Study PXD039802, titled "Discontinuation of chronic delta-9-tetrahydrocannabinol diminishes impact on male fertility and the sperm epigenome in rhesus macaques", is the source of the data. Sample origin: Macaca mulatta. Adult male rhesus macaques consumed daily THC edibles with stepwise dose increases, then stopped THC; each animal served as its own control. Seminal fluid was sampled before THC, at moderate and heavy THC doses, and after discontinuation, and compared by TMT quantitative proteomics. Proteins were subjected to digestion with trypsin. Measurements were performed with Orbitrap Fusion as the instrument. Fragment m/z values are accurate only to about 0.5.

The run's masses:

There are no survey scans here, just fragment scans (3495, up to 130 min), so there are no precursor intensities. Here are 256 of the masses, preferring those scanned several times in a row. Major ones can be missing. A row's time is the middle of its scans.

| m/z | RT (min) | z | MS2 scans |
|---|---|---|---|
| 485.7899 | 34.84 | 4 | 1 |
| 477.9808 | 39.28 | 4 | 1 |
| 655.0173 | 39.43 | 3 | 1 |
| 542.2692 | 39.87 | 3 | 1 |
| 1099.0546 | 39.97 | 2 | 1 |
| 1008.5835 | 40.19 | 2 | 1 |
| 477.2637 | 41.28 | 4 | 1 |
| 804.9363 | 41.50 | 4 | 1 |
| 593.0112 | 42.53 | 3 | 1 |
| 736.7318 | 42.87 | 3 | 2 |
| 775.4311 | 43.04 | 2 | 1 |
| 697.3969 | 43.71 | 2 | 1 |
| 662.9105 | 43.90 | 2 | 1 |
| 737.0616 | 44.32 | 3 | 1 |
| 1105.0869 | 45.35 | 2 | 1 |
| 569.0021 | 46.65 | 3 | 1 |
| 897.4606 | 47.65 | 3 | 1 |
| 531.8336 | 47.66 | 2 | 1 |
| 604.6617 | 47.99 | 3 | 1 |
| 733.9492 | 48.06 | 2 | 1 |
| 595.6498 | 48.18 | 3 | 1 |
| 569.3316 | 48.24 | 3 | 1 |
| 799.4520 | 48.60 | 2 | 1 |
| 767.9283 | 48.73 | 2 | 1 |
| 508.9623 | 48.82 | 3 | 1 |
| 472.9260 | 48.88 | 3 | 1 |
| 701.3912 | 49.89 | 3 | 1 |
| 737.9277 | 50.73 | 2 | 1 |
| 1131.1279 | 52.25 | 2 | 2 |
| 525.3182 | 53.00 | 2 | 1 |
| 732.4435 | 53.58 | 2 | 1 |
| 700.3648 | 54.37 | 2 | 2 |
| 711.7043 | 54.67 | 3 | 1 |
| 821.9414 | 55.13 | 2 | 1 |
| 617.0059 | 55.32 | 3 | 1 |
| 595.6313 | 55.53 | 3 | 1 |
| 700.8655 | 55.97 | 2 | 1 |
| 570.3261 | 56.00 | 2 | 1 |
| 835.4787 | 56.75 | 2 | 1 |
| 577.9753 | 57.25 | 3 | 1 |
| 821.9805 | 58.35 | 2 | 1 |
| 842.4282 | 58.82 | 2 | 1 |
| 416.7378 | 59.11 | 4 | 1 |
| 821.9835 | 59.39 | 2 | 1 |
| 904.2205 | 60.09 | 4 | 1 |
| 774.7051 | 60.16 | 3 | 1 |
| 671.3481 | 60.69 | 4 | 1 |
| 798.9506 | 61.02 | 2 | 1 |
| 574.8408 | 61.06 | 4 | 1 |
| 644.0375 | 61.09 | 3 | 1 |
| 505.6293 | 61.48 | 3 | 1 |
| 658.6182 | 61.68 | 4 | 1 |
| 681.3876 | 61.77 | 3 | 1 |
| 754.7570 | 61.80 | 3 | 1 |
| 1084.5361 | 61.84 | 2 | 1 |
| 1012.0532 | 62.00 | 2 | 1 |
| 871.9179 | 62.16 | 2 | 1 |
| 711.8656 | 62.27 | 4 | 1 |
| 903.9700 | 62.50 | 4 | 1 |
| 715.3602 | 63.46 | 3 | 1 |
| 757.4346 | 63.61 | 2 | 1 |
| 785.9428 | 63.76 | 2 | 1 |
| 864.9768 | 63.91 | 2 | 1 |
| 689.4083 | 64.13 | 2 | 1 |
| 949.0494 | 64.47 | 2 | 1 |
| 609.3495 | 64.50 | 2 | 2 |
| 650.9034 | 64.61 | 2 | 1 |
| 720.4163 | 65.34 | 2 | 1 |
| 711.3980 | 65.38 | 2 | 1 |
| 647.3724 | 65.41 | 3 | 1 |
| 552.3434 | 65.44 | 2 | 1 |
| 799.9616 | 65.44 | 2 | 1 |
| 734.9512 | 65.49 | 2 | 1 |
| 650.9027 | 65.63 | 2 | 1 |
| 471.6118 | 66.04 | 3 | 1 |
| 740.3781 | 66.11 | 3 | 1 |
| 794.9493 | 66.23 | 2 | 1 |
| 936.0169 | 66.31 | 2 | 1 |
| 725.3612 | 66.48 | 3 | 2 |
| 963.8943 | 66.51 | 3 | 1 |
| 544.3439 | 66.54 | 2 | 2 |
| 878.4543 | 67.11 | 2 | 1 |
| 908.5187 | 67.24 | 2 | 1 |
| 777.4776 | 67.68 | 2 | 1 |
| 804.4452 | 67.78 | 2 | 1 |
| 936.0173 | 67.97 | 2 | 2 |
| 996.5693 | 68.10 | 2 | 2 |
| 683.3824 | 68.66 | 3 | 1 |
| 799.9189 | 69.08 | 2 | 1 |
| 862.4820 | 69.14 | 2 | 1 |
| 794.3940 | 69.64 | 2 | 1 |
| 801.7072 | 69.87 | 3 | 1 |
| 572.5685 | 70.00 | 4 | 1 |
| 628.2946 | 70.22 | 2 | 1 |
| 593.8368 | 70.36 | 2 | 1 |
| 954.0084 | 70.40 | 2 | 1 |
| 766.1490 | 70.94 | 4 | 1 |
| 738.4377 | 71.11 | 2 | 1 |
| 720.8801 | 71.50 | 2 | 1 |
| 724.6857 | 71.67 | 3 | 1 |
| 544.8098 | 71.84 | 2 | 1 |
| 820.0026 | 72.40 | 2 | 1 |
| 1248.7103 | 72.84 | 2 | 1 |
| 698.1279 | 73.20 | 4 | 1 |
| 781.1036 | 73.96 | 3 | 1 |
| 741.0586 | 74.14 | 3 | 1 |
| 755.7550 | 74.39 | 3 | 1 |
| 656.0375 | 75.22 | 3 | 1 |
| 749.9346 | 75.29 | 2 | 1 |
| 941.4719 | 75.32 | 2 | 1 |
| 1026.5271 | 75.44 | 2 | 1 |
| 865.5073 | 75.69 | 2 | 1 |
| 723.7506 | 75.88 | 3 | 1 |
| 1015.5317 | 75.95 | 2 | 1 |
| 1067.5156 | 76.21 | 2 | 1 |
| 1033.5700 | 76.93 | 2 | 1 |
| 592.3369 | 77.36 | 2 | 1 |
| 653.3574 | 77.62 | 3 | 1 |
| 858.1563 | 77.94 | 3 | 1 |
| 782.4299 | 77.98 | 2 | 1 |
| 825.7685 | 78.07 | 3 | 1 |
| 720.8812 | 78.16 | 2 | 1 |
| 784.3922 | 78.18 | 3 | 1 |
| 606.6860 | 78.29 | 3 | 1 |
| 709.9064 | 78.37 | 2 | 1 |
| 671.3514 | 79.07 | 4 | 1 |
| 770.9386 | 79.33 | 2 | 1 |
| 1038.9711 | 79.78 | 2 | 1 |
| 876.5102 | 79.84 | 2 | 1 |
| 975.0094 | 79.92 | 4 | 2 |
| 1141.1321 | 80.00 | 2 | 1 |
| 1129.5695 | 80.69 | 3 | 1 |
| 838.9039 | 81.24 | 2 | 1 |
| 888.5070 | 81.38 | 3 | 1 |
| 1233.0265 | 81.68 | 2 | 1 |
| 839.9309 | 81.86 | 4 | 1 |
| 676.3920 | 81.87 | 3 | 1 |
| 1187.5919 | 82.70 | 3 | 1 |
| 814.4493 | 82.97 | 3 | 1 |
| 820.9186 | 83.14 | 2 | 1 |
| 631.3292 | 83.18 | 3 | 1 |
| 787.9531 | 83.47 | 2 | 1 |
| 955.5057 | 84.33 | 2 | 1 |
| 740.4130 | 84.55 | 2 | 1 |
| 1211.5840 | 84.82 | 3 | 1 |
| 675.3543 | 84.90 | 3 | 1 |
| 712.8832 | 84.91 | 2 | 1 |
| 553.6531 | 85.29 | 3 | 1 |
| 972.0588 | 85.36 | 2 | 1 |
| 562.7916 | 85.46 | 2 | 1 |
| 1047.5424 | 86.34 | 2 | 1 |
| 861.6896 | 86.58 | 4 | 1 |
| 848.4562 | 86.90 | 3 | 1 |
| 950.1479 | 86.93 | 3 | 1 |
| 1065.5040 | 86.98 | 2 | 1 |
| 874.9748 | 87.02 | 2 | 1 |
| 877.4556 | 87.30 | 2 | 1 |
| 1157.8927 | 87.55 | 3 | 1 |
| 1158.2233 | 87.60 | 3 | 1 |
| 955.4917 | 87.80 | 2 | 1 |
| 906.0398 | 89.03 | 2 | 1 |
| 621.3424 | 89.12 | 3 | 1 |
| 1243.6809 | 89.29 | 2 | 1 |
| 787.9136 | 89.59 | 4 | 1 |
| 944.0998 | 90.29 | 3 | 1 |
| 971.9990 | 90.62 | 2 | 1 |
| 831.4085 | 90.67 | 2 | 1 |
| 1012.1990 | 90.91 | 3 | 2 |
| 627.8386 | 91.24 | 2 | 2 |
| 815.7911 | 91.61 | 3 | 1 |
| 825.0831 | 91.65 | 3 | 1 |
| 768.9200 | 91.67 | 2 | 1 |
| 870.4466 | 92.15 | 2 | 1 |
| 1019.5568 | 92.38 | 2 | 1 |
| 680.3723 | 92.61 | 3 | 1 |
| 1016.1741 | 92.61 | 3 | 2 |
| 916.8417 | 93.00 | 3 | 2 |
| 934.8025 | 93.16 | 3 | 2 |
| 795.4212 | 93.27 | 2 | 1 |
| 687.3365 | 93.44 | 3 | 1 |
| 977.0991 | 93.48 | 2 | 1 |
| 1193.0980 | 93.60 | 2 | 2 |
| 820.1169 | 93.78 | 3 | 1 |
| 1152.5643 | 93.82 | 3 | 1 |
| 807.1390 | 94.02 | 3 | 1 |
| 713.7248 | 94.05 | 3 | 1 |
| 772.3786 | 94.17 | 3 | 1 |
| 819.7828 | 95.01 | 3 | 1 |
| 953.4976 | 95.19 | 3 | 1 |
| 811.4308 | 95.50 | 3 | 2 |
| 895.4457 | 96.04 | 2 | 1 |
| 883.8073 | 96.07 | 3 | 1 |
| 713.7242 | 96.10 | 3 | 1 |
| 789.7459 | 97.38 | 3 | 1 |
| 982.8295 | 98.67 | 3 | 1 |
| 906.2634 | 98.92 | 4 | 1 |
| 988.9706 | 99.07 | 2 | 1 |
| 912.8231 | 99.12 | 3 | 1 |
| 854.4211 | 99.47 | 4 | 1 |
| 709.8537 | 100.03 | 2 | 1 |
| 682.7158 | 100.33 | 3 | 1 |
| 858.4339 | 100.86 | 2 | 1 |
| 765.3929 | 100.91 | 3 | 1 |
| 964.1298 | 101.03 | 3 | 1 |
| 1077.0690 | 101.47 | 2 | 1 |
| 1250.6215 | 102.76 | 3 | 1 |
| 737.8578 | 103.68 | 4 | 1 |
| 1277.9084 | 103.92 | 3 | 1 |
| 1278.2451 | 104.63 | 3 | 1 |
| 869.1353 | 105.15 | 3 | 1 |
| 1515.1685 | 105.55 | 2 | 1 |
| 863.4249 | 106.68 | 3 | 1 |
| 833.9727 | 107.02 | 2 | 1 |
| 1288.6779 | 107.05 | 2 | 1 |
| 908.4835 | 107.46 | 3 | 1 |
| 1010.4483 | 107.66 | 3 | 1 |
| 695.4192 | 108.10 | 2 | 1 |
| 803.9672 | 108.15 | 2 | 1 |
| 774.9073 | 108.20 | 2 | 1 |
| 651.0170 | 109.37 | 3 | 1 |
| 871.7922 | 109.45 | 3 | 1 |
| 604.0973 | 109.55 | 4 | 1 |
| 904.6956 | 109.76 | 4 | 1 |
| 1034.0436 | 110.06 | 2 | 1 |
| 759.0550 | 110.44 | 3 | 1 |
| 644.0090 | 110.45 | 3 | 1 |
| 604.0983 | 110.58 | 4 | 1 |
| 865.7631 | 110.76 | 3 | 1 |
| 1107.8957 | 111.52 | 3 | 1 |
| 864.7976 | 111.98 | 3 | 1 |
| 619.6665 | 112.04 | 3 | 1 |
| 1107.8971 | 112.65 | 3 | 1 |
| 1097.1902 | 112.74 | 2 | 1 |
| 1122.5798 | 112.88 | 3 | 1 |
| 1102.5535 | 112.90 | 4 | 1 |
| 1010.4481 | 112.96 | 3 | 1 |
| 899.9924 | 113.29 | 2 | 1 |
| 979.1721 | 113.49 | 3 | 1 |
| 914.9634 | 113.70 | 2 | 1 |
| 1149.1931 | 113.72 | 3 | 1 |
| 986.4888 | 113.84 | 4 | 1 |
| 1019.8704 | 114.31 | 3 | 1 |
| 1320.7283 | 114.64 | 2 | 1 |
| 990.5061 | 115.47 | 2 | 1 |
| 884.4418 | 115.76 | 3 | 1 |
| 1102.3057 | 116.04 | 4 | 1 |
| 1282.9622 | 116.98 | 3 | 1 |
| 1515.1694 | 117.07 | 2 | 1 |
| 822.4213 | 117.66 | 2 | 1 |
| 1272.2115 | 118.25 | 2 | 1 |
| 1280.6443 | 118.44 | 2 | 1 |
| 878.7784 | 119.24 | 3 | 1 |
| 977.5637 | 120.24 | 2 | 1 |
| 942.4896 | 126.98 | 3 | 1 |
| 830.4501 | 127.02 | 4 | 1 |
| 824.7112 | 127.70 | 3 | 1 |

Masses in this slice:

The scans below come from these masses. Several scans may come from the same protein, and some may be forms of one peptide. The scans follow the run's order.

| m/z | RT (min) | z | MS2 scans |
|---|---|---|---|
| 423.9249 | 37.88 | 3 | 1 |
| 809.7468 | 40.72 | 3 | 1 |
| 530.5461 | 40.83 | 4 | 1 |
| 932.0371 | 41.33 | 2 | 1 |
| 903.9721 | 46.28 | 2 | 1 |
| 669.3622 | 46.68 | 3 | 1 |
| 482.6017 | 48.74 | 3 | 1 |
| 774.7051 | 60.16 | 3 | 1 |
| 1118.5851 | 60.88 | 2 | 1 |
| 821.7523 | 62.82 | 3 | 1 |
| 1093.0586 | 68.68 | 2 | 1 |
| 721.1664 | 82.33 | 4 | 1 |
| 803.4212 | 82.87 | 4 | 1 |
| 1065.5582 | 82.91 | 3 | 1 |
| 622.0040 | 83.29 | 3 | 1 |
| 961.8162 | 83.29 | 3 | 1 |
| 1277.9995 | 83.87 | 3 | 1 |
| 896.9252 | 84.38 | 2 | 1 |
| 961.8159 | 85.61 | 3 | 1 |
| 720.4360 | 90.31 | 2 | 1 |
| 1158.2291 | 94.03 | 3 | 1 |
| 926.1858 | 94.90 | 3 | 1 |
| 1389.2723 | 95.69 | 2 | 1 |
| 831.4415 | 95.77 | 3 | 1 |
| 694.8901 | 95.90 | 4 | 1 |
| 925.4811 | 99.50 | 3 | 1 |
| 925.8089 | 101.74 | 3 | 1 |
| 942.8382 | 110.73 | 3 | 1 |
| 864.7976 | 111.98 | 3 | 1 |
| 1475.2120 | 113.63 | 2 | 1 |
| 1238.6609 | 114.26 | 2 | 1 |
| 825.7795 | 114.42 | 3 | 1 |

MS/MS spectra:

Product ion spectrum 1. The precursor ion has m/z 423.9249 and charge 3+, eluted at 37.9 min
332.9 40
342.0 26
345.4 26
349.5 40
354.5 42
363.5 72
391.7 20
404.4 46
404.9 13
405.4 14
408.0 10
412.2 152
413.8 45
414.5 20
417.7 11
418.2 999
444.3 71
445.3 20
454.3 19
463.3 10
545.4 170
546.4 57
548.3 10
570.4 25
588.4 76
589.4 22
Fragment matches:
- 345.4: y3 +VAR
- 444.3: y4 +V
- 545.4: y5 +T
- 404.4: b1 +[TMTpro]-V
- 588.4: b3 +PS
- 413.8: b5^2+ +HT
- 570.4: b3-18
- 418.2: prec-18^3+
- 445.3: y4 13C
- 546.4: y5 13C
- 589.4: b3 13C
First choice: [TMTpro]-VPSHTVVAR (99%)

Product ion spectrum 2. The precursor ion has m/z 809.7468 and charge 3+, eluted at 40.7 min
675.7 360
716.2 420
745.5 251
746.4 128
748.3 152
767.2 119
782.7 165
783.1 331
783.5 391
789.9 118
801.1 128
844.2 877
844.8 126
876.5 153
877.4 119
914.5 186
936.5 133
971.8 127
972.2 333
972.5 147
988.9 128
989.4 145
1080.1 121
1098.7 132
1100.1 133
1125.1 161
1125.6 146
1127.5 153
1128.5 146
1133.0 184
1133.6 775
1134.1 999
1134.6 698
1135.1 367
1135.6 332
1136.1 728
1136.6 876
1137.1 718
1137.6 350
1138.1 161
Fragment matches:
- 936.5: b5
First choice: [TMTpro]-ENEC[Carbamidomethyl]VSC[Carbamidomethyl]SNC[Carbamidomethyl]K[TMTpro]K[TMTpro] (30%)

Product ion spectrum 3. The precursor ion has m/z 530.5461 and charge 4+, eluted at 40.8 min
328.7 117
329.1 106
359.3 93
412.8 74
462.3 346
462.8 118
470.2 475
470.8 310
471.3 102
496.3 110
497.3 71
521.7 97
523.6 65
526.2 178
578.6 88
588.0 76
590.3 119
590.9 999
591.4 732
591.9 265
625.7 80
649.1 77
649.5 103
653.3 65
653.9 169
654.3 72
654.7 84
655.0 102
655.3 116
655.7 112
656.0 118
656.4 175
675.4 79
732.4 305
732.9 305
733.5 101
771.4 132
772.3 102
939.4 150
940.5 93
Fragment matches:
- 359.3: y3 +LAR
- 496.3: y4 +H
- 656.4: y5 +C[Carbamidomethyl]
- 328.7: y5^2+
- 771.4: y6 +N[Deamidated]
- 939.4: y8 +PA
- 470.2: y8^2+
- 462.3: b3^2+ +[TMTpro]-K[TMTpro]SV
- 590.9: b5^2+ +QE
- 675.4: b7^2+ +PA
- 732.4: b8^2+ +N[Deamidated]
- 588.0: b10^3+ +C[Carbamidomethyl]H
- 649.1: b12^3+ +LA
- 940.5: y8 13C
First choice: [TMTpro]-K[TMTpro]SVQEPAN[Deamidated]C[Carbamidomethyl]HLAR (98%)

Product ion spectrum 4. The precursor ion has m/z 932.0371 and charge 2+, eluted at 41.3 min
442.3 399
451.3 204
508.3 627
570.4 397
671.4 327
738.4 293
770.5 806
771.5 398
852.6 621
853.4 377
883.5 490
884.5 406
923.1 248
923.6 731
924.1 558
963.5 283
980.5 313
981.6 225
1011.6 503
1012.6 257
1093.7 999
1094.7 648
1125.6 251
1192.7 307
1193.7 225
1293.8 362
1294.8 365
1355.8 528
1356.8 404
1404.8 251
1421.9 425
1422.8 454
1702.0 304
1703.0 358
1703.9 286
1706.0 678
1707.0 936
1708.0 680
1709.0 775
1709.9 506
Fragment matches:
- 451.3: y1 +K[TMTpro]
- 508.3: y2 +G
- 738.4: y4 +TE
- 852.6: y5 +N
- 980.5: y6 +Q
- 1093.7: y7 +L
- 1192.7: y8 +V
- 1293.8: y9 +T
- 1421.9: y10 +Q
- 442.3: b1 +[TMTpro]-H
- 570.4: b2 +Q
- 671.4: b3 +T
- 770.5: b4 +V
- 883.5: b5 +L
- 1011.6: b6 +Q
- 1125.6: b7 +N
- 1355.8: b9 +TE
- 963.5: y6-17
- 1404.8: y10-17
- 923.1: prec-18^2+
- 771.5: b4 13C
- 853.4: y5 13C
- 981.6: y6 13C
- 1012.6: b6 13C
- 1094.7: y7 13C
- 1193.7: y8 13C
- 1294.8: y9 13C
- 1356.8: b9 13C
- 1422.8: y10 13C
First choice: [TMTpro]-HQTVLQNTEGK[TMTpro] (99%)

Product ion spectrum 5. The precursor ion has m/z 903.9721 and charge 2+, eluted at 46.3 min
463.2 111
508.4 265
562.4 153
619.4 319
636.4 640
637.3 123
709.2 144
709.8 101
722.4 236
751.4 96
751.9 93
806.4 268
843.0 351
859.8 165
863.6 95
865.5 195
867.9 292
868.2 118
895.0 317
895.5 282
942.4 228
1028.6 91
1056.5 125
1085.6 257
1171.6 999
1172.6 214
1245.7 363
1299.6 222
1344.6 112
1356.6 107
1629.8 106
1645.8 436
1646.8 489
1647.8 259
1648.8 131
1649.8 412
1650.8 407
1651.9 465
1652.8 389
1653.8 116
Fragment matches:
- 508.4: y2 +GK[TMTpro]
- 636.4: y3 +Q
- 751.4: y4 +D
- 865.5: y5 +N
- 1028.6: y6 +Y
- 1085.6: y7 +G
- 1245.7: y8 +C[Carbamidomethyl]
- 1344.6: y9 +V
- 463.2: b2 +[TMTpro]-GT
- 562.4: b3 +V
- 722.4: b4 +C[Carbamidomethyl]
- 942.4: b6 +GY
- 1056.5: b7 +N
- 1171.6: b8 +D
- 1299.6: b9 +Q
- 1356.6: b10 +G
- 619.4: y3-17
- 895.0: prec-18^2+
- 637.3: y3 13C
- 1172.6: b8 13C
First choice: [TMTpro]-GTVC[Carbamidomethyl]GYNDQGK[TMTpro] (99%)

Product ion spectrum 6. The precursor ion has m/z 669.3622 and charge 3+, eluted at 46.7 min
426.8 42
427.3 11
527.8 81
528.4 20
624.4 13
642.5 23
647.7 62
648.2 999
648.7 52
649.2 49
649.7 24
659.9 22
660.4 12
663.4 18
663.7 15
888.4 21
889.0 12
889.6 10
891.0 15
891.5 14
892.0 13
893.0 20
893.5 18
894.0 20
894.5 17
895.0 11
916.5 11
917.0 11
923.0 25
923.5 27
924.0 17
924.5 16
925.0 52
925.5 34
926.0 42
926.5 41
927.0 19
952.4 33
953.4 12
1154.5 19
Fragment matches:
- 952.4: y7
- 426.8: b2^2+ +[TMTpro]-K[TMTpro]D
- 527.8: b4^2+ +SD
- 953.4: y7 13C
First choice: [TMTpro]-K[TMTpro]DSDFQM[Oxidation]NQLR (90%)

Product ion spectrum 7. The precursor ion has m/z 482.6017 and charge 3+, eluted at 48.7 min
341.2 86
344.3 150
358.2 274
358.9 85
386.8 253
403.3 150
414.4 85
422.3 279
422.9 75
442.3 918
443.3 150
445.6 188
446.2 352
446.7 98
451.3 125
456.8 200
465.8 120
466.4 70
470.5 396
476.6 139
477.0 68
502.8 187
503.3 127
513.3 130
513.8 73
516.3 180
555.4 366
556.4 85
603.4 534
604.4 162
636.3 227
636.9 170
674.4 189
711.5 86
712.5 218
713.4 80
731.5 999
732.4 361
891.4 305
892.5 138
Fragment matches:
- 403.3: y3 +IDR
- 516.3: y4 +L
- 603.4: y5 +S
- 674.4: y6 +A
- 731.5: y7 +G
- 891.4: y8 +C[Carbamidomethyl]
- 446.2: y8^2+
- 502.8: y9^2+ +L
- 442.3: b1 +[TMTpro]-H
- 555.4: b2 +L
- 358.2: b3^2+ +C[Carbamidomethyl]
- 386.8: b4^2+ +G
- 422.3: b5^2+ +A
- 465.8: b6^2+ +S
- 636.3: b9^2+ +LID
- 456.8: b6-18^2+
- 513.3: b7-18^2+
- 414.4: a1
- 476.6: prec-18^3+
- 443.3: b1 13C
- 556.4: b2 13C
- 604.4: y5 13C
- 732.4: y7 13C
- 892.5: y8 13C
First choice: [TMTpro]-HLC[Carbamidomethyl]GASLIDR (99%)

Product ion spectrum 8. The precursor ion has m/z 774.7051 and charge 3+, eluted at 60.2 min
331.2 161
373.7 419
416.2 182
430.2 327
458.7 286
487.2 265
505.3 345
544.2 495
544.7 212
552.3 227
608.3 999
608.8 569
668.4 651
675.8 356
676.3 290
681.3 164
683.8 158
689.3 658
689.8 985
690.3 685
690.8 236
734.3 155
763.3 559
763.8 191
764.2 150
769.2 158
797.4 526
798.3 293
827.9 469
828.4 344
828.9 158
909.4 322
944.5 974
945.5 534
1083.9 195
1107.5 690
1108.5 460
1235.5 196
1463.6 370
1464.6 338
Fragment matches:
- 505.3: y4
- 668.4: y5 +Y
- 797.4: y6 +E
- 944.5: y7 +F
- 1107.5: y8 +Y
- 1235.5: y9 +Q
- 675.8: y10^2+ +N
- 1463.6: y12 +GG
- 552.3: b2 +[TMTpro]-SC[Carbamidomethyl]
- 689.3: b3 +H
- 373.7: b4^2+ +G
- 430.2: b5^2+ +L
- 458.7: b6^2+ +G
- 544.2: b8^2+ +GN
- 608.3: b9^2+ +Q
- 689.8: b10^2+ +Y
- 763.3: b11^2+ +F
- 827.9: b12^2+ +E
- 909.4: b13^2+ +Y
- 487.2: b7^2+ or y4-18
- 681.3: b10-17^2+ or b10-18^2+
- 798.3: y6 13C
- 945.5: y7 13C
- 1108.5: y8 13C
- 1464.6: y12 13C
First choice: [TMTpro]-SC[Carbamidomethyl]HGLGGNQYFEYTTQR (99%)

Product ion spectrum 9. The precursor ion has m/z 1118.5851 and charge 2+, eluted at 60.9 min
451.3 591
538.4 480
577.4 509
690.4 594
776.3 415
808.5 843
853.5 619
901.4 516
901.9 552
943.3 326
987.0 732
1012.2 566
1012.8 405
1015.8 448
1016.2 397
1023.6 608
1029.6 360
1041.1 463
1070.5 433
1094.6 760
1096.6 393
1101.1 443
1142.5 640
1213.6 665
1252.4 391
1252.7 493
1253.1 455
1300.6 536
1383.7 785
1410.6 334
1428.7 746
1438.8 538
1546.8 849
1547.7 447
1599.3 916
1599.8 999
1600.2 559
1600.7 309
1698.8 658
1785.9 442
Fragment matches:
- 451.3: y1 +K[TMTpro]
- 538.4: y2 +S
- 808.5: y5 +GNV
- 1023.6: y7 +SQ
- 1094.6: y8 +A
- 1383.7: y10 +C[Carbamidomethyl]E
- 1546.8: y11 +Y
- 577.4: b3 +[TMTpro]-GTN
- 690.4: b4 +I
- 853.5: b5 +Y
- 1142.5: b7 +C[Carbamidomethyl]E
- 1213.6: b8 +A
- 1300.6: b9 +S
- 1428.7: b10 +Q
- 1599.8: b12 +GN
- 1698.8: b13 +V
- 1785.9: b14 +S
- 1410.6: b10-18
- 1547.7: y11 13C
First choice: [TMTpro]-GTNIYC[Carbamidomethyl]EASQGNVSK[TMTpro] (99%)

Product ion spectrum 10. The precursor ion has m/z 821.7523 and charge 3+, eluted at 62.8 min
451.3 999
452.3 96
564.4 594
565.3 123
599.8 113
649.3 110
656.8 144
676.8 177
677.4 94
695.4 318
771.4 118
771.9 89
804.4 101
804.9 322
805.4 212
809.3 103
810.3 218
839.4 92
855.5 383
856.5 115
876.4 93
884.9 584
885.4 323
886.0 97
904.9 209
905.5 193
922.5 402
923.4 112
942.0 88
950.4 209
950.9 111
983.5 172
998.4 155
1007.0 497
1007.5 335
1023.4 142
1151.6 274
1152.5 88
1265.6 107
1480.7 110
Fragment matches:
- 451.3: y1 +K[TMTpro]
- 564.4: y2 +L
- 695.4: y3 +M
- 855.5: y4 +C[Carbamidomethyl]
- 983.5: y5 +Q
- 599.8: y7^2+ +SQ
- 656.8: y8^2+ +N
- 771.4: y10^2+ +TQ
- 649.3: b4
- 809.3: b5 +C[Carbamidomethyl]
- 922.5: b6 +I
- 1023.4: b7 +T
- 1151.6: b8 +Q
- 1265.6: b9 +N
- 676.8: b10^2+ +S
- 1480.7: b11 +Q
- 804.9: b12^2+ +Q
- 884.9: b13^2+ +C[Carbamidomethyl]
- 950.4: b14^2+ +M
- 1007.0: b15^2+ +L
- 998.4: b15-18^2+ or b15-17^2+
- 452.3: y1 13C
- 565.3: y2 13C
- 856.5: y4 13C
- 923.4: b6 13C
- 1152.5: b8 13C
First choice: [TMTpro]-GEGTC[Carbamidomethyl]ITQNSQQC[Carbamidomethyl]MLK[TMTpro] (99%)

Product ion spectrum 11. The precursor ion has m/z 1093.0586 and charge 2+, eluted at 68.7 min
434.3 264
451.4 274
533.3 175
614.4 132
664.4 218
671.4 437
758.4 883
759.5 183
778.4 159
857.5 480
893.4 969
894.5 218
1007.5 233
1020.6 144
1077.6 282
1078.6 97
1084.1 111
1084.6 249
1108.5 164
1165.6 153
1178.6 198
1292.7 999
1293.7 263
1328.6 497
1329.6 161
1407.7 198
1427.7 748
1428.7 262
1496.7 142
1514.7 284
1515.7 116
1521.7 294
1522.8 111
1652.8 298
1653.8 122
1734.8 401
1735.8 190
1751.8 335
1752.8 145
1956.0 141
Fragment matches:
- 451.4: y1 +K[TMTpro]
- 614.4: y2 +Y
- 671.4: y3 +G
- 758.4: y4 +S
- 857.5: y5 +V
- 1020.6: y6 +Y
- 1077.6: y7 +G
- 1178.6: y8 +T
- 1292.7: y9 +N
- 1407.7: y10 +D
- 1521.7: y11 +N
- 1652.8: y12 +M
- 1751.8: y13 +V
- 434.3: b1 +[TMTpro]-E
- 533.3: b2 +V
- 664.4: b3 +M
- 778.4: b4 +N
- 893.4: b5 +D
- 1007.5: b6 +N
- 1108.5: b7 +T
- 1165.6: b8 +G
- 1328.6: b9 +Y
- 1427.7: b10 +V
- 1514.7: b11 +S
- 1734.8: b13 +GY
- 1496.7: b11-18
- 1084.1: prec-18^2+
- 759.5: y4 13C
- 894.5: b5 13C
- 1078.6: y7 13C
- 1293.7: y9 13C
- 1329.6: b9 13C
- 1428.7: b10 13C
- 1515.7: b11 13C
- 1522.8: y11 13C
- 1653.8: y12 13C
- 1735.8: b13 13C
- 1752.8: y13 13C
First choice: [TMTpro]-EVMNDNTGYVSGYK[TMTpro] (99%)

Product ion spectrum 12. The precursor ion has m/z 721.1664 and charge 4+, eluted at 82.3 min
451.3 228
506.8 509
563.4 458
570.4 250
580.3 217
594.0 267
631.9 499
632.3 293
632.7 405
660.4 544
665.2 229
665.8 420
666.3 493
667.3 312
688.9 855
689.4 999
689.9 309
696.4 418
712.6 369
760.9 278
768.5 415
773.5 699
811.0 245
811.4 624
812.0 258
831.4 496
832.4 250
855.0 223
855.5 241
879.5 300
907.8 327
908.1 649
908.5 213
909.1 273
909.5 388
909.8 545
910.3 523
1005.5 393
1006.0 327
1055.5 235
Fragment matches:
- 451.3: y1 +K[TMTpro]
- 580.3: y2 +E
- 760.9: y7^2+
- 855.0: y9^2+ +ST
- 570.4: y9^3+
- 1005.5: y12^2+ +DDA
- 1055.5: y13^2+ +V
- 660.4: b3 +[TMTpro]-EII
- 773.5: b4 +L
- 811.4: y8^2+ or b16^3+
First choice: [TMTpro]-EIILVDDASTEEHLK[TMTpro]EK[TMTpro] (99%)

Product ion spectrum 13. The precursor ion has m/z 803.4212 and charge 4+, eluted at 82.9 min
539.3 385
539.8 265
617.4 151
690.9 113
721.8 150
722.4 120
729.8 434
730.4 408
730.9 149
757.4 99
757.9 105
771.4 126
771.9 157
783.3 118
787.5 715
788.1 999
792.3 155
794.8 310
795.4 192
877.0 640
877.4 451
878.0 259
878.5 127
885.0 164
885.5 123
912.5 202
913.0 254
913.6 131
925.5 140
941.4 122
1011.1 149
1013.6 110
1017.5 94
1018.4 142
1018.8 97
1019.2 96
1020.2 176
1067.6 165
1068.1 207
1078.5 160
Fragment matches:
- 941.4: y8
- 1078.5: y9 +H
- 729.8: y13^2+
- 787.5: y14^2+ +D
- 539.3: b4^2+
- 617.4: b6^2+ +GV
- 690.9: b7^2+ +F
- 877.0: b10^2+ +QED
- 913.0: b11^2+ +A
- 795.4: y7-18
- 1067.6: y19^2+ or b14^2+
First choice: [TMTpro]-QK[TMTpro]PDGVFQEDAPVIHQEM[Oxidation]TGGFR (90%)

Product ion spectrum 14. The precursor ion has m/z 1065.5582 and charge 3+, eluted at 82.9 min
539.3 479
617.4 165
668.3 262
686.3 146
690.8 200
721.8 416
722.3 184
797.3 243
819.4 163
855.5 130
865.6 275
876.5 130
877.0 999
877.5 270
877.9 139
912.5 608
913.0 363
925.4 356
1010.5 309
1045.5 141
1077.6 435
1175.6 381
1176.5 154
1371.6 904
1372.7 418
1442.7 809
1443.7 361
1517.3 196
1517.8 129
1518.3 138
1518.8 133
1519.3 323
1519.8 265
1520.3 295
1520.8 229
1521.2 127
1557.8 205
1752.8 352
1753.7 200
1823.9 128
Relative to scan 13, this peptide measures about 16.00 Da lighter. The peaks in common include scan 13's b4^2+, b6^2+, b7^2+ and b10^2+. Shifted by that mass, divided by the ion's charge: scan 13's y8 to 925.4, y13^2+ to 721.8.
Fragment matches:
- 668.3: y6
- 797.3: y7 +E
- 925.4: y8 +Q
- 1175.6: y10 +IH
- 1371.6: y12 +PV
- 686.3: y12^2+
- 1442.7: y13 +A
- 721.8: y13^2+
- 1557.8: y14 +D
- 865.6: b2 +[TMTpro]-QK[TMTpro]
- 1077.6: b4 +PD
- 539.3: b4^2+
- 617.4: b6^2+ +GV
- 690.8: b7^2+ +F
- 819.4: b9^2+ +QE
- 1752.8: b10 +D
- 877.0: b10^2+
- 1823.9: b11 +A
- 912.5: b11^2+
- 1010.5: b13^2+ +PV
- 1045.5: y9-17
- 1176.5: y10 13C
- 1372.7: y12 13C
- 1443.7: y13 13C
- 1753.7: b10 13C
First choice: [TMTpro]-QK[TMTpro]PDGVFQEDAPVIHQEMTGGFR (99%)

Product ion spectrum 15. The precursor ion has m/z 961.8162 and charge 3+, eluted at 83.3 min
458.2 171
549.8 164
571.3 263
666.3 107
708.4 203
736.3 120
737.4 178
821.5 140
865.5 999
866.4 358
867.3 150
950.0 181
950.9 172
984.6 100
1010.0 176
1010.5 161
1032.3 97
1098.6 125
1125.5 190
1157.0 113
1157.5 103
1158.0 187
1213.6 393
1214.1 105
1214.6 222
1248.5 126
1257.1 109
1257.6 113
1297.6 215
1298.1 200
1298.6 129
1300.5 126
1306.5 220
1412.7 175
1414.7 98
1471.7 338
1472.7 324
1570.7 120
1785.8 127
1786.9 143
Fragment matches:
- 458.2: y4
- 571.3: y5 +L
- 708.4: y6 +H
- 821.5: y7 +L
- 984.6: y8 +Y
- 1098.6: y9 +N
- 549.8: y9^2+
- 1213.6: y10 +N[Deamidated]
- 1300.5: y11 +S
- 1414.7: y12 +N
- 1471.7: y13 +G
- 736.3: y13^2+
- 1570.7: y14 +V
- 1010.0: y18^2+
- 666.3: b3 +[TMTpro]-TME
- 737.4: b4 +A
- 865.5: b5 +Q
- 1125.5: b7 +PY
- 1412.7: b10 +STV
- 1785.8: b14
- 1032.3: b16^2+ +NY
- 1157.0: b18^2+ +LH
- 1257.1: b20^2+ +LS
- 1306.5: b21^2+ +V
- 1297.6: b21-18^2+
- 1248.5: b20-17^2+ or b20-18^2+
- 866.4: b5 13C
- 1472.7: y13 13C
- 1786.9: b14 13C
First choice: [TMTpro]-TMEAQPYSTVGNSN[Deamidated]NYLHLSVPR (85%); or [TMTpro]-TMEAQPYSTVGN[Deamidated]SNNYLHLSVPR (10%)
Positional isomers that this scan does not fully resolve.

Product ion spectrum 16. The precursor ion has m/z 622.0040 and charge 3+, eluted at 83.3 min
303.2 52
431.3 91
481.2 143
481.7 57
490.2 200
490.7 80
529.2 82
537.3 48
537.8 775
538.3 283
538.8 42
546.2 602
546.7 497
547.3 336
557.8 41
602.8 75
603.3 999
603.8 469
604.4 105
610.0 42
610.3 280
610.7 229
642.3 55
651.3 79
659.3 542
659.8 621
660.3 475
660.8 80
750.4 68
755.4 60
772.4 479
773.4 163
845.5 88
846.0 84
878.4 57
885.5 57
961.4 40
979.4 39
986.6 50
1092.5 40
Fragment matches:
- 303.2: y2 +QR
- 431.3: y3 +Q
- 546.2: y4 +D
- 659.3: y5 +L
- 772.4: y6 +L
- 885.5: y7 +L
- 986.6: y8 +T
- 557.8: y9^2+ +Q
- 651.3: b3 +[TMTpro]-ADC[Carbamidomethyl]
- 750.4: b4 +V
- 878.4: b5 +Q
- 979.4: b6 +T
- 490.2: b6^2+
- 1092.5: b7 +L
- 546.7: b7^2+
- 603.3: b8^2+ +L
- 659.8: b9^2+ +L
- 845.5: b12^2+ +DQQ
- 529.2: y4-17
- 642.3: y5-17
- 755.4: y6-17
- 961.4: b6-18
- 481.2: b6-18^2+
- 537.8: b7-18^2+
- 773.4: y6 13C
First choice: [TMTpro]-ADC[Carbamidomethyl]VQTLLLDQQR (99%)

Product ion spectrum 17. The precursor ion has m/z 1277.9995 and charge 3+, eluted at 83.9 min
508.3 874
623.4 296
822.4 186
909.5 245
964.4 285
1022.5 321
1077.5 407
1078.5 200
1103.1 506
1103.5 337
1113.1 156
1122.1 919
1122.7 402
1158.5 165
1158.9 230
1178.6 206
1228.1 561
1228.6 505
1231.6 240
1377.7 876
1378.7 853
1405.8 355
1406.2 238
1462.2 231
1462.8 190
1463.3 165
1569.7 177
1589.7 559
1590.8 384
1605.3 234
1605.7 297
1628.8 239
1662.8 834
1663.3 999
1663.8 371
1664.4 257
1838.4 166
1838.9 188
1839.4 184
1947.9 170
Fragment matches:
- 508.3: y2 +GK[TMTpro]
- 623.4: y3 +N[Deamidated]
- 822.4: y6 +GAA
- 909.5: y7 +S
- 1022.5: y8 +L
- 1122.1: y17^2+
- 1228.1: y19^2+ +PD
- 964.4: b5
- 1077.5: b6 +I
- 1178.6: b7 +T
- 1377.7: b9 +AQ
- 1589.7: b11 +PD
- 1405.8: b20^2+
- 1462.2: b21^2+ +L
- 1569.7: b24^2+ +SGA
- 1663.3: b26^2+ +AN[Deamidated]
- 1113.1: y17-18^2+
- 1628.8: b12-18
- 1231.6: b8-18 or b17-18^2+
- 1605.3: b25^2+ or y26-18^2+
- 1078.5: b6 13C
- 1378.7: b9 13C
- 1590.8: b11 13C
First choice: [TMTpro]-NWETEITAQPDGGK[TMTpro]TENC[Carbamidomethyl]AVLSGAAN[Deamidated]GK[TMTpro] (90%)

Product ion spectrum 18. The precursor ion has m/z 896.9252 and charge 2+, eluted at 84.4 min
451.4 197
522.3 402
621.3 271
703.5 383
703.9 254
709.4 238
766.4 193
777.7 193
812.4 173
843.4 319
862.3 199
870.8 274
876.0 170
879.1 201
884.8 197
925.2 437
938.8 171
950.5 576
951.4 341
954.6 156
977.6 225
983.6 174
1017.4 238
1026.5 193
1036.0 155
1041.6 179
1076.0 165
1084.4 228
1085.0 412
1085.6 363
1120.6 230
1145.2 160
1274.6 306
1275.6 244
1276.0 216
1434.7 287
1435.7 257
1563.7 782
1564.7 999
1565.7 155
Fragment matches:
- 843.4: y7
- 1084.4: y10 +GPS
- 709.4: b3 +[TMTpro]-LC[Carbamidomethyl]M
- 766.4: b4 +G
- 950.5: b6 +PS
- 1274.6: b9 +PNL
- 1434.7: b10 +C[Carbamidomethyl]
- 1563.7: b11 +E
- 951.4: b6 13C
- 1275.6: b9 13C
- 1435.7: b10 13C
First choice: [TMTpro]-LC[Carbamidomethyl]MGPSPNLC[Carbamidomethyl]EPN (99%)

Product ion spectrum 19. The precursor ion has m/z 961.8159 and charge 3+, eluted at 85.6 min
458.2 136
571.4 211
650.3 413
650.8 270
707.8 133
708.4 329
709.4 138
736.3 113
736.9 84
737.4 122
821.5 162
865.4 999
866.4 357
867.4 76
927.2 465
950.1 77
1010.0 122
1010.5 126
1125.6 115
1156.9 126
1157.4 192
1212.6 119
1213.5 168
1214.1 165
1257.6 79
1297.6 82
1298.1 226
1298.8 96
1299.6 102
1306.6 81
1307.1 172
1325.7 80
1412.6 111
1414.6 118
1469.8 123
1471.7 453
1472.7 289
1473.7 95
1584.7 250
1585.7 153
Same precursor as scan 15, but 2 min later. A modification may sit on another residue here, which would move the fragments between the two sites. The peaks in common include scan 15's b18^2+, y4, y5, y6, y7, y12, y13 and y13^2+.
Fragment matches:
- 458.2: y4
- 571.4: y5 +L
- 708.4: y6 +H
- 821.5: y7 +L
- 1299.6: y11
- 650.3: y11^2+
- 1414.6: y12 +N[Deamidated]
- 707.8: y12^2+
- 1471.7: y13 +G
- 736.3: y13^2+
- 1010.5: y18^2+
- 737.4: b4
- 865.4: b5 +Q
- 1125.6: b7 +PY
- 1412.6: b10 +STV
- 1469.8: b11 +G
- 1584.7: b12 +N[Deamidated]
- 1157.4: b18^2+
- 1213.5: b19^2+ +L
- 1307.1: b21^2+ +SV
- 1297.6: b21-18^2+
- 1212.6: b8 or y10
- 866.4: b5 13C
- 1472.7: y13 13C
- 1585.7: b12 13C
First choice: [TMTpro]-TMEAQPYSTVGN[Deamidated]SNNYLHLSVPR (95%)

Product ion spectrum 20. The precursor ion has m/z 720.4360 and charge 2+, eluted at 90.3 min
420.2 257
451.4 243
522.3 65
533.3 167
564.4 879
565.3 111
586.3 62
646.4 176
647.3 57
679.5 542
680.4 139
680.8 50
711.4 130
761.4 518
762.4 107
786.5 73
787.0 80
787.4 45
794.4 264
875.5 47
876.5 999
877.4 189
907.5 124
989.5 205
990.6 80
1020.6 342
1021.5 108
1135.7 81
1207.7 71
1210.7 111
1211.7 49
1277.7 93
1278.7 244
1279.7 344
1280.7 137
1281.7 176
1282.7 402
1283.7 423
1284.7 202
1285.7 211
Fragment matches:
- 451.4: y1 +K[TMTpro]
- 564.4: y2 +L
- 679.5: y3 +D
- 794.4: y4 +D
- 907.5: y5 +L
- 1020.6: y6 +L
- 420.2: b1 +[TMTpro]-D
- 533.3: b2 +L
- 646.4: b3 +L
- 761.4: b4 +D
- 876.5: b5 +D
- 989.5: b6 +L
- 711.4: prec-18^2+
- 565.3: y2 13C
- 647.3: b3 13C
- 680.4: y3 13C
- 762.4: b4 13C
- 877.4: b5 13C
- 990.6: b6 13C
- 1021.5: y6 13C
First choice: [TMTpro]-DLLDDLK[TMTpro] (50%); or [TMTpro]-DLIDDLK[TMTpro] (50%)
Mass alone cannot separate the I and L versions.

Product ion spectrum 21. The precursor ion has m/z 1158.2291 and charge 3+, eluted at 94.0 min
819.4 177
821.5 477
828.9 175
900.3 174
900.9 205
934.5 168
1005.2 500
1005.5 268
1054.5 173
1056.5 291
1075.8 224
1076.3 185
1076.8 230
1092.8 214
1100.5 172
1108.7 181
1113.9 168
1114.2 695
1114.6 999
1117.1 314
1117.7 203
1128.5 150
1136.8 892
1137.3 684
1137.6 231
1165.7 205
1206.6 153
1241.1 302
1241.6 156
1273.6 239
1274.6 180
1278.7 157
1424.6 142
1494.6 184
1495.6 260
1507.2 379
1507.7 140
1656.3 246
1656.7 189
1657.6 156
Fragment matches: -
First choice: not identified

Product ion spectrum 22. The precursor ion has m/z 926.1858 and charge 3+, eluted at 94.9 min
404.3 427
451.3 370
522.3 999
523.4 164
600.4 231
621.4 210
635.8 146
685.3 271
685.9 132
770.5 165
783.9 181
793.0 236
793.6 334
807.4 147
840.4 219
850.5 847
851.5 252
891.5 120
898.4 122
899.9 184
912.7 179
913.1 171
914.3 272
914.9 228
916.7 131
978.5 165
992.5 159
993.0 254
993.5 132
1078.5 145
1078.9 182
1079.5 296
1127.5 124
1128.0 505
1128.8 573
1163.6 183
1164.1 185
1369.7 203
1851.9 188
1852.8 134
Fragment matches:
- 451.3: y1 +K[TMTpro]
- 522.3: y2 +A
- 621.4: y3 +V
- 793.6: y5 +DG
- 850.5: y6 +G
- 978.5: y7 +Q
- 1079.5: y8 +T
- 404.3: b1 +[TMTpro]-V
- 600.4: b3 +PV
- 770.5: b5 +AV
- 898.4: b6 +Q
- 635.8: b10^2+
- 1369.7: b11 +V
- 685.3: b11^2+
- 793.0: b13^2+ +QS
- 899.9: b15^2+ +LT
- 993.0: b17^2+ +QG
- 1078.9: b19^2+ +DG
- 1128.0: b20^2+ +V
- 1164.1: b21^2+ +A
- 783.9: b13-18^2+
- 840.4: b14-18^2+
- 523.4: y2 13C
- 851.5: y6 13C
First choice: [TMTpro]-VPVAVQGEDAVQSLTQGDGVAK[TMTpro] (99%)

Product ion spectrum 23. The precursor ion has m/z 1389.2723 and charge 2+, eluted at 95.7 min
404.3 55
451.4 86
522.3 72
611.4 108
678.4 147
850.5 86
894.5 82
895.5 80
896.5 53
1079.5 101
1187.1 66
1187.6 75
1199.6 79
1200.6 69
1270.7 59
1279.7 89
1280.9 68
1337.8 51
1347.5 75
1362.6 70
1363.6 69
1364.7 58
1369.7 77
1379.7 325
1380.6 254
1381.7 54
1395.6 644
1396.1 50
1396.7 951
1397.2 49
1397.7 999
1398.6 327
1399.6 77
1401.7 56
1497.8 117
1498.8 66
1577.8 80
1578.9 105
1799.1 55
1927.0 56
Fragment matches:
- 451.4: y1 +K[TMTpro]
- 522.3: y2 +A
- 678.4: y4 +GV
- 850.5: y6 +GD
- 1079.5: y8 +TQ
- 1279.7: y10 +SL
- 1577.8: y13 +AVQ
- 1187.6: y21^2+
- 404.3: b1 +[TMTpro]-V
- 1199.6: b9
- 1270.7: b10 +A
- 1369.7: b11 +V
- 1497.8: b12 +Q
- 1799.1: b15 +SLT
- 1927.0: b16 +Q
- 1379.7: prec-18^2+
- 1200.6: b9 13C
- 1280.9: y10 13C
- 1498.8: b12 13C
First choice: [TMTpro]-VPVAVQGEDAVQSLTQGDGVAK[TMTpro] isolated at M+1 (90%)

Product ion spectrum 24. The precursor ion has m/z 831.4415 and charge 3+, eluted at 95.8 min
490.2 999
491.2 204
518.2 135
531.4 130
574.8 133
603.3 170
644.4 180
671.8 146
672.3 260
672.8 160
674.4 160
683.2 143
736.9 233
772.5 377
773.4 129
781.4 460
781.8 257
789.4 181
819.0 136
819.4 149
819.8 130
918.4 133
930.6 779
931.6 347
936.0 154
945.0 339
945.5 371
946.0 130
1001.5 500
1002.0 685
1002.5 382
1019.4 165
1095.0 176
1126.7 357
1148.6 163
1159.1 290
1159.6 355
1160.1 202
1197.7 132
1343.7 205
Fragment matches:
- 490.2: y4
- 603.3: y5 +I
- 674.4: y6 +A
- 789.4: y7 +D
- 918.4: y8 +E
- 1019.4: y9 +T
- 683.2: y12^2+ +AQM[Oxidation]
- 781.4: y14^2+ +PV
- 531.4: b2 +[TMTpro]-IL
- 644.4: b3 +L
- 772.5: b4 +Q
- 930.6: b6 +GT
- 1126.7: b8 +PV
- 1197.7: b9 +A
- 736.9: b11^2+ +QM[Oxidation]
- 945.0: b15^2+
- 1002.0: b16^2+ +I
- 1095.0: b18^2+ +DA
- 1159.1: b19^2+ +E
- 574.8: y10-18^2+
- 936.0: b15-18^2+
- 491.2: y4 13C
- 773.4: b4 13C
- 931.6: b6 13C
First choice: [TMTpro]-ILLQGTPVAQM[Oxidation]TEDAIDAER isolated at M+1 (98%)

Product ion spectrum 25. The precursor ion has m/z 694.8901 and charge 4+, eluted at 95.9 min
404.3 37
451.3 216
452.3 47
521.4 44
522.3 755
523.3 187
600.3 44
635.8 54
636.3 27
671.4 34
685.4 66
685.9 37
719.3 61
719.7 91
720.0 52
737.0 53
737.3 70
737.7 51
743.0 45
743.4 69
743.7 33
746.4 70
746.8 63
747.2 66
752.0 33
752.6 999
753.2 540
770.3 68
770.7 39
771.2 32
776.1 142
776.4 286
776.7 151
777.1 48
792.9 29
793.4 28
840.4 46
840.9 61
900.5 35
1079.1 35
The same neutral mass as scan 22, in a different charge state. Recurring here: that scan's b1, b3, b11^2+, b13^2+, y1, y2 and y5.
Fragment matches:
- 451.3: y1 +K[TMTpro]
- 522.3: y2 +A
- 793.4: y5 +DGV
- 404.3: b1 +[TMTpro]-V
- 600.3: b3 +PV
- 671.4: b4 +A
- 685.4: b11^2+
- 792.9: b13^2+ +QS
- 776.4: y5-17
- 752.6: b5-18 or b20^3+
- 452.3: y1 13C
- 523.3: y2 13C
First choice: [TMTpro]-VPVAVQGEDAVQSLTQGDGVAK[TMTpro] (90%)

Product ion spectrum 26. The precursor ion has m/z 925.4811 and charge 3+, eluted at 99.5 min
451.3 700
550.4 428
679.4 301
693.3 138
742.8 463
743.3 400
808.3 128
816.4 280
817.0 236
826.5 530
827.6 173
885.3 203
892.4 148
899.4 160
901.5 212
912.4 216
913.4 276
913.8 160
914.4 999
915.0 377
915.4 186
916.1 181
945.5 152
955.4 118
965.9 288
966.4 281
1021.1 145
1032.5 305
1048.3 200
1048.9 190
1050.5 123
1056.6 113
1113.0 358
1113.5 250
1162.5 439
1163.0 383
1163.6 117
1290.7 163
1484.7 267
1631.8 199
Fragment matches:
- 451.3: y1 +K[TMTpro]
- 550.4: y2 +V
- 679.4: y3 +E
- 826.5: y4 +F
- 955.4: y5 +E
- 1056.6: y6 +T
- 1290.7: y8 +FS
- 945.5: b5
- 1032.5: b6 +S
- 693.3: b9^2+ +PQQ
- 1484.7: b10 +V
- 742.8: b10^2+
- 1631.8: b11 +F
- 816.4: b11^2+
- 1048.3: b15^2+
- 1113.0: b16^2+ +E
- 1162.5: b17^2+ +V
- 901.5: b13-18^2+
- 965.9: b14-18^2+
- 827.6: y4 13C
First choice: [TMTpro]-AYYENSPQQVFSTEFEVK[TMTpro] (99%)

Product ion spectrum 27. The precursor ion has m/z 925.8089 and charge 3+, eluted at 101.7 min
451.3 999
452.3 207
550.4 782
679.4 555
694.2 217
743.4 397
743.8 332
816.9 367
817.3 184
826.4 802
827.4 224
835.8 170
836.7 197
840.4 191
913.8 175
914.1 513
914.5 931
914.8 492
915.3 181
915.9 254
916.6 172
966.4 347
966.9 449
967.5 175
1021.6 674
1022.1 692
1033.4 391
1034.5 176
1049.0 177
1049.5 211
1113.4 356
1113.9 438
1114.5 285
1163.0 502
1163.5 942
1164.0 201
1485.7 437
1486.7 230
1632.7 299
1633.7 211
Against scan 26, the neutral mass is about 0.98 Da heavier. Shared peaks include scan 26's b11^2+, y1, y2, y3 and y4.
Fragment matches:
- 451.3: y1 +K[TMTpro]
- 550.4: y2 +V
- 679.4: y3 +E
- 826.4: y4 +F
- 1033.4: b6
- 694.2: b9^2+ +PQQ
- 1485.7: b10 +V
- 743.4: b10^2+
- 1632.7: b11 +F
- 816.9: b11^2+
- 1049.5: b15^2+
- 1113.9: b16^2+ +E
- 1163.5: b17^2+ +V
- 966.4: b14-18^2+
- 452.3: y1 13C
- 827.4: y4 13C
- 1034.5: b6 13C
- 1486.7: b10 13C
- 1633.7: b11 13C
First choice: [TMTpro]-AYYEN[Deamidated]SPQQVFSTEFEVK[TMTpro] (60%); or [TMTpro]-AYYENSPQQ[Deamidated]VFSTEFEVK[TMTpro] (10%); or [TMTpro]-AYYENSPQ[Deamidated]QVFSTEFEVK[TMTpro] (10%)
Positional isomers that this scan does not fully resolve.

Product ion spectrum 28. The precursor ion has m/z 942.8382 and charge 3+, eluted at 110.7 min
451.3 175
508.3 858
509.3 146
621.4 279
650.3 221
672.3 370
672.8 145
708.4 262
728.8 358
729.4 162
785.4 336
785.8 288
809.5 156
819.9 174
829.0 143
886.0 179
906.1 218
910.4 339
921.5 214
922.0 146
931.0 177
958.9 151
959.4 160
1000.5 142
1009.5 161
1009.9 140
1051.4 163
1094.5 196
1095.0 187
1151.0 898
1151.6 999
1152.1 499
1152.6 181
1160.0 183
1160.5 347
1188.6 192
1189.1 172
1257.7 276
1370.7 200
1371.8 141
Fragment matches: -
First choice: no confident match

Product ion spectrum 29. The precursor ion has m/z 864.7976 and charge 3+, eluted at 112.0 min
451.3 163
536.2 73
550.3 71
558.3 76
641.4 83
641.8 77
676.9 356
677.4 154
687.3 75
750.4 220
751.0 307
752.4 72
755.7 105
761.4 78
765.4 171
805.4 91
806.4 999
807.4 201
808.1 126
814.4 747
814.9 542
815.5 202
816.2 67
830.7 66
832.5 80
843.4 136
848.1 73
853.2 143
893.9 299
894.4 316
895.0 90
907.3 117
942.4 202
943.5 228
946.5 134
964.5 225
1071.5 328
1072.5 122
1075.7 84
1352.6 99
Fragment matches: -
First choice: no reliable match

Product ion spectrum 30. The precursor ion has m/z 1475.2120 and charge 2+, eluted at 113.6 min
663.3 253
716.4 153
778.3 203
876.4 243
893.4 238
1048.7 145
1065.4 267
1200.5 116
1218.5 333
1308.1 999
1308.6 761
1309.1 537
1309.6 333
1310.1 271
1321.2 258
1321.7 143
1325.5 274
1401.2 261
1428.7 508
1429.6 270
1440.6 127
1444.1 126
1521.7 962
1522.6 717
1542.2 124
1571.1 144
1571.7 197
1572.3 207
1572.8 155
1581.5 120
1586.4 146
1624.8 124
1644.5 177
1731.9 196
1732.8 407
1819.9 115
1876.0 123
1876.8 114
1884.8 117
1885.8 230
Fragment matches:
- 663.3: y5
- 778.3: y6 +D
- 893.4: y7 +D
- 1065.4: y9 +GD
- 1325.5: y11 +ME
- 1521.7: y13 +PV
- 1731.9: y15 +PI
- 1876.0: y17 +GS
- 716.4: b3 +[TMTpro]-YTF
- 876.4: b4 +C[Carbamidomethyl]
- 1218.5: b8
- 1428.7: b10 +PI
- 1624.8: b12 +PV
- 1884.8: b14 +ME
- 1200.5: b8-18
- 1429.6: b10 13C
- 1522.6: y13 13C
First choice: [TMTpro]-YTFC[Carbamidomethyl]PTGSPIPVMEGDDDIEVFR (90%)

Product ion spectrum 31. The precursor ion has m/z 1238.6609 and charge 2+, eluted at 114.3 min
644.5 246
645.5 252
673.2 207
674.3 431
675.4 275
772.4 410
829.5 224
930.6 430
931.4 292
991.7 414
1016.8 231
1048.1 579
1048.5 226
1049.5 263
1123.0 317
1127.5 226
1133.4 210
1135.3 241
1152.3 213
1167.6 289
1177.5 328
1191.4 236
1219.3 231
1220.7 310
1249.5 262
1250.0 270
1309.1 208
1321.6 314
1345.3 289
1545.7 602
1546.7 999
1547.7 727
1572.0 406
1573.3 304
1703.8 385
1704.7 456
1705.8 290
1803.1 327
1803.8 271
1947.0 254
Fragment matches:
- 674.3: y6
- 1545.7: y14
- 1703.8: y16 +GT
- 644.5: b3 +[TMTpro]-ILL
- 772.4: b4 +Q
- 829.5: b5 +G
- 930.6: b6 +T
- 931.4: b6 13C
- 1704.7: y16 13C
First choice: [TMTpro]-ILLQGTPVAQMTEDAIDAER isolated at M+1 (45%)

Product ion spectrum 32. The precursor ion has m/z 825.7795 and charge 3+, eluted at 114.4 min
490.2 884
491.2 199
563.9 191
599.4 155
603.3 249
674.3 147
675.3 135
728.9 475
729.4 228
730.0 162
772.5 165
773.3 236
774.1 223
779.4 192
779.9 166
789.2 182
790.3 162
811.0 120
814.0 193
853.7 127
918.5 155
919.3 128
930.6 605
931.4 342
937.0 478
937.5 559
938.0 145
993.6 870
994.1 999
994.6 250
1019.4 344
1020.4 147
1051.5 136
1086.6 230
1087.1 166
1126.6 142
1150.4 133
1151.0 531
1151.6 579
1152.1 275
Fragment matches:
- 490.2: y4
- 603.3: y5 +I
- 674.3: y6 +A
- 789.2: y7 +D
- 918.5: y8 +E
- 1019.4: y9 +T
- 1150.4: y10 +M
- 773.3: y14^2+
- 772.5: b4
- 930.6: b6 +GT
- 1126.6: b8 +PV
- 728.9: b11^2+ +AQM
- 779.4: b12^2+ +T
- 937.5: b15^2+ +EDA
- 993.6: b16^2+ +I
- 1051.5: b17^2+ +D
- 1086.6: b18^2+ +A
- 1151.6: b19^2+ +E
- 491.2: y4 13C
- 931.4: b6 13C
- 1020.4: y9 13C
First choice: [TMTpro]-ILLQGTPVAQMTEDAIDAER (99%)

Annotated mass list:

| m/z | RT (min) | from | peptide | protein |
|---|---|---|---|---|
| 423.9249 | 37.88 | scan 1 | [TMTpro]-VPSHTVVAR | Serotransferrin (F7DHR8) |
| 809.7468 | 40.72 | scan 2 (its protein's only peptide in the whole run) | [TMTpro]-ENEC[Carbamidomethyl]VSC[Carbamidomethyl]SNC[Carbamidomethyl]K[TMTpro]K[TMTpro] (only a guess) | TNFRSF1A, if the peptide is right (rests on one peptide) |
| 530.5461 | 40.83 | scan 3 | [TMTpro]-K[TMTpro]SVQEPAN[Deamidated]C[Carbamidomethyl]HLAR | Serotransferrin (F7DHR8) |
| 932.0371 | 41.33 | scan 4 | [TMTpro]-HQTVLQNTEGK[TMTpro] | Serotransferrin (F7DHR8) |
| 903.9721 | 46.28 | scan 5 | [TMTpro]-GTVC[Carbamidomethyl]GYNDQGK[TMTpro] | PRSS45P |
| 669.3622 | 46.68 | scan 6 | [TMTpro]-K[TMTpro]DSDFQM[Oxidation]NQLR | Serotransferrin (F7DHR8) |
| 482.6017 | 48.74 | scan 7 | [TMTpro]-HLC[Carbamidomethyl]GASLIDR | PRSS45P |
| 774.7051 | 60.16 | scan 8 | [TMTpro]-SC[Carbamidomethyl]HGLGGNQYFEYTTQR | GALNT6 |
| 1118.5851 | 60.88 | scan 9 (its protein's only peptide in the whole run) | [TMTpro]-GTNIYC[Carbamidomethyl]EASQGNVSK[TMTpro] | OSMR (rests on one peptide) |
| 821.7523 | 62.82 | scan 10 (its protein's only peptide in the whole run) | [TMTpro]-GEGTC[Carbamidomethyl]ITQNSQQC[Carbamidomethyl]MLK[TMTpro] | ACRV1 (rests on one peptide) |
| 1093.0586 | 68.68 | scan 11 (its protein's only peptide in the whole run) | [TMTpro]-EVMNDNTGYVSGYK[TMTpro] | TPPP2 (rests on one peptide) |
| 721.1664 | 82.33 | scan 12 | [TMTpro]-EIILVDDASTEEHLK[TMTpro]EK[TMTpro] | GALNT6 |
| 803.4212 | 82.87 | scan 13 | [TMTpro]-QK[TMTpro]PDGVFQEDAPVIHQEM[Oxidation]TGGFR | Complement C3 (H9EXI6) |
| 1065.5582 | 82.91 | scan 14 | [TMTpro]-QK[TMTpro]PDGVFQEDAPVIHQEMTGGFR | Complement C3 (H9EXI6) |
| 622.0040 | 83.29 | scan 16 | [TMTpro]-ADC[Carbamidomethyl]VQTLLLDQQR | Serotransferrin (F7DHR8) |
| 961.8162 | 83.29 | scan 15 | [TMTpro]-TMEAQPYSTVGNSN[Deamidated]NYLHLSVPR (site uncertain) | Complement C3 (H9EXI6) |
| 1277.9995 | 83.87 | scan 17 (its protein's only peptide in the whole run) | [TMTpro]-NWETEITAQPDGGK[TMTpro]TENC[Carbamidomethyl]AVLSGAAN[Deamidated]GK[TMTpro] | CLEC3B (rests on one peptide) |
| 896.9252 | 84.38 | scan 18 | [TMTpro]-LC[Carbamidomethyl]MGPSPNLC[Carbamidomethyl]EPN | Serotransferrin (F7DHR8) |
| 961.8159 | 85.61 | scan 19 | [TMTpro]-TMEAQPYSTVGN[Deamidated]SNNYLHLSVPR | Complement C3 (H9EXI6) |
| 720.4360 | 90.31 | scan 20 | [TMTpro]-DLLDDLK[TMTpro] (I or L uncertain) | ANXA5 |
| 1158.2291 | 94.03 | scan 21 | unknown | - |
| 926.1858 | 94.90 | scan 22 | [TMTpro]-VPVAVQGEDAVQSLTQGDGVAK[TMTpro] | Complement C3 (H9EXI6) |
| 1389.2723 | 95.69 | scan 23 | [TMTpro]-VPVAVQGEDAVQSLTQGDGVAK[TMTpro] isolated at M+1 | Complement C3 (H9EXI6) |
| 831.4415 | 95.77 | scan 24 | [TMTpro]-ILLQGTPVAQM[Oxidation]TEDAIDAER isolated at M+1 | Complement C3 (H9EXI6) |
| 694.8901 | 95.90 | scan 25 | [TMTpro]-VPVAVQGEDAVQSLTQGDGVAK[TMTpro] | Complement C3 (H9EXI6) |
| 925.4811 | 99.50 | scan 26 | [TMTpro]-AYYENSPQQVFSTEFEVK[TMTpro] | Complement C3 (H9EXI6) |
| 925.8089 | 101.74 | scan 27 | [TMTpro]-AYYEN[Deamidated]SPQQVFSTEFEVK[TMTpro] (uncertain) | Complement C3 (H9EXI6), if the peptide is right |
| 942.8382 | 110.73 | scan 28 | unknown | - |
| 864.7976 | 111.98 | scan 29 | unknown | - |
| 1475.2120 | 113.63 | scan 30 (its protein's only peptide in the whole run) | [TMTpro]-YTFC[Carbamidomethyl]PTGSPIPVMEGDDDIEVFR | CLN5 (rests on one peptide) |
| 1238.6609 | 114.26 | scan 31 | [TMTpro]-ILLQGTPVAQMTEDAIDAER isolated at M+1 (only a guess) | Complement C3 (H9EXI6), if the peptide is right |
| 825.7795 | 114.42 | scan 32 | [TMTpro]-ILLQGTPVAQMTEDAIDAER | Complement C3 (H9EXI6) |

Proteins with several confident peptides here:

- Scans 1, 3, 4, 6, 16 and 18: 6 peptides of Serotransferrin (TF, F7DHR8). These scans cover residues 122-132, 265-273, 516-528, 554-564, 588-600 and 613-625 of its 698 residues.
- Scans 5 and 7: 2 peptides of Serine protease 45, pseudo (PRSS45P, A0A5F7ZBL5). These scans cover residues 138-147 and 286-296 of its 378 residues.
- Scans 8 and 12: 2 peptides of Polypeptide N-acetylgalactosaminyltransferase (GALNT6, F7FDF4). These scans cover residues 211-227 and 526-542 of its 622 residues.
- Scans 13, 14, 15, 19, 22, 23, 24, 25, 26 and 32: 5 peptides of Complement C3 (C3, H9EXI6). These scans cover residues 208-225, 387-408, 440-462, 980-999 and 1112-1134 of its 1663 residues. Scans 27 and 31 may belong here too.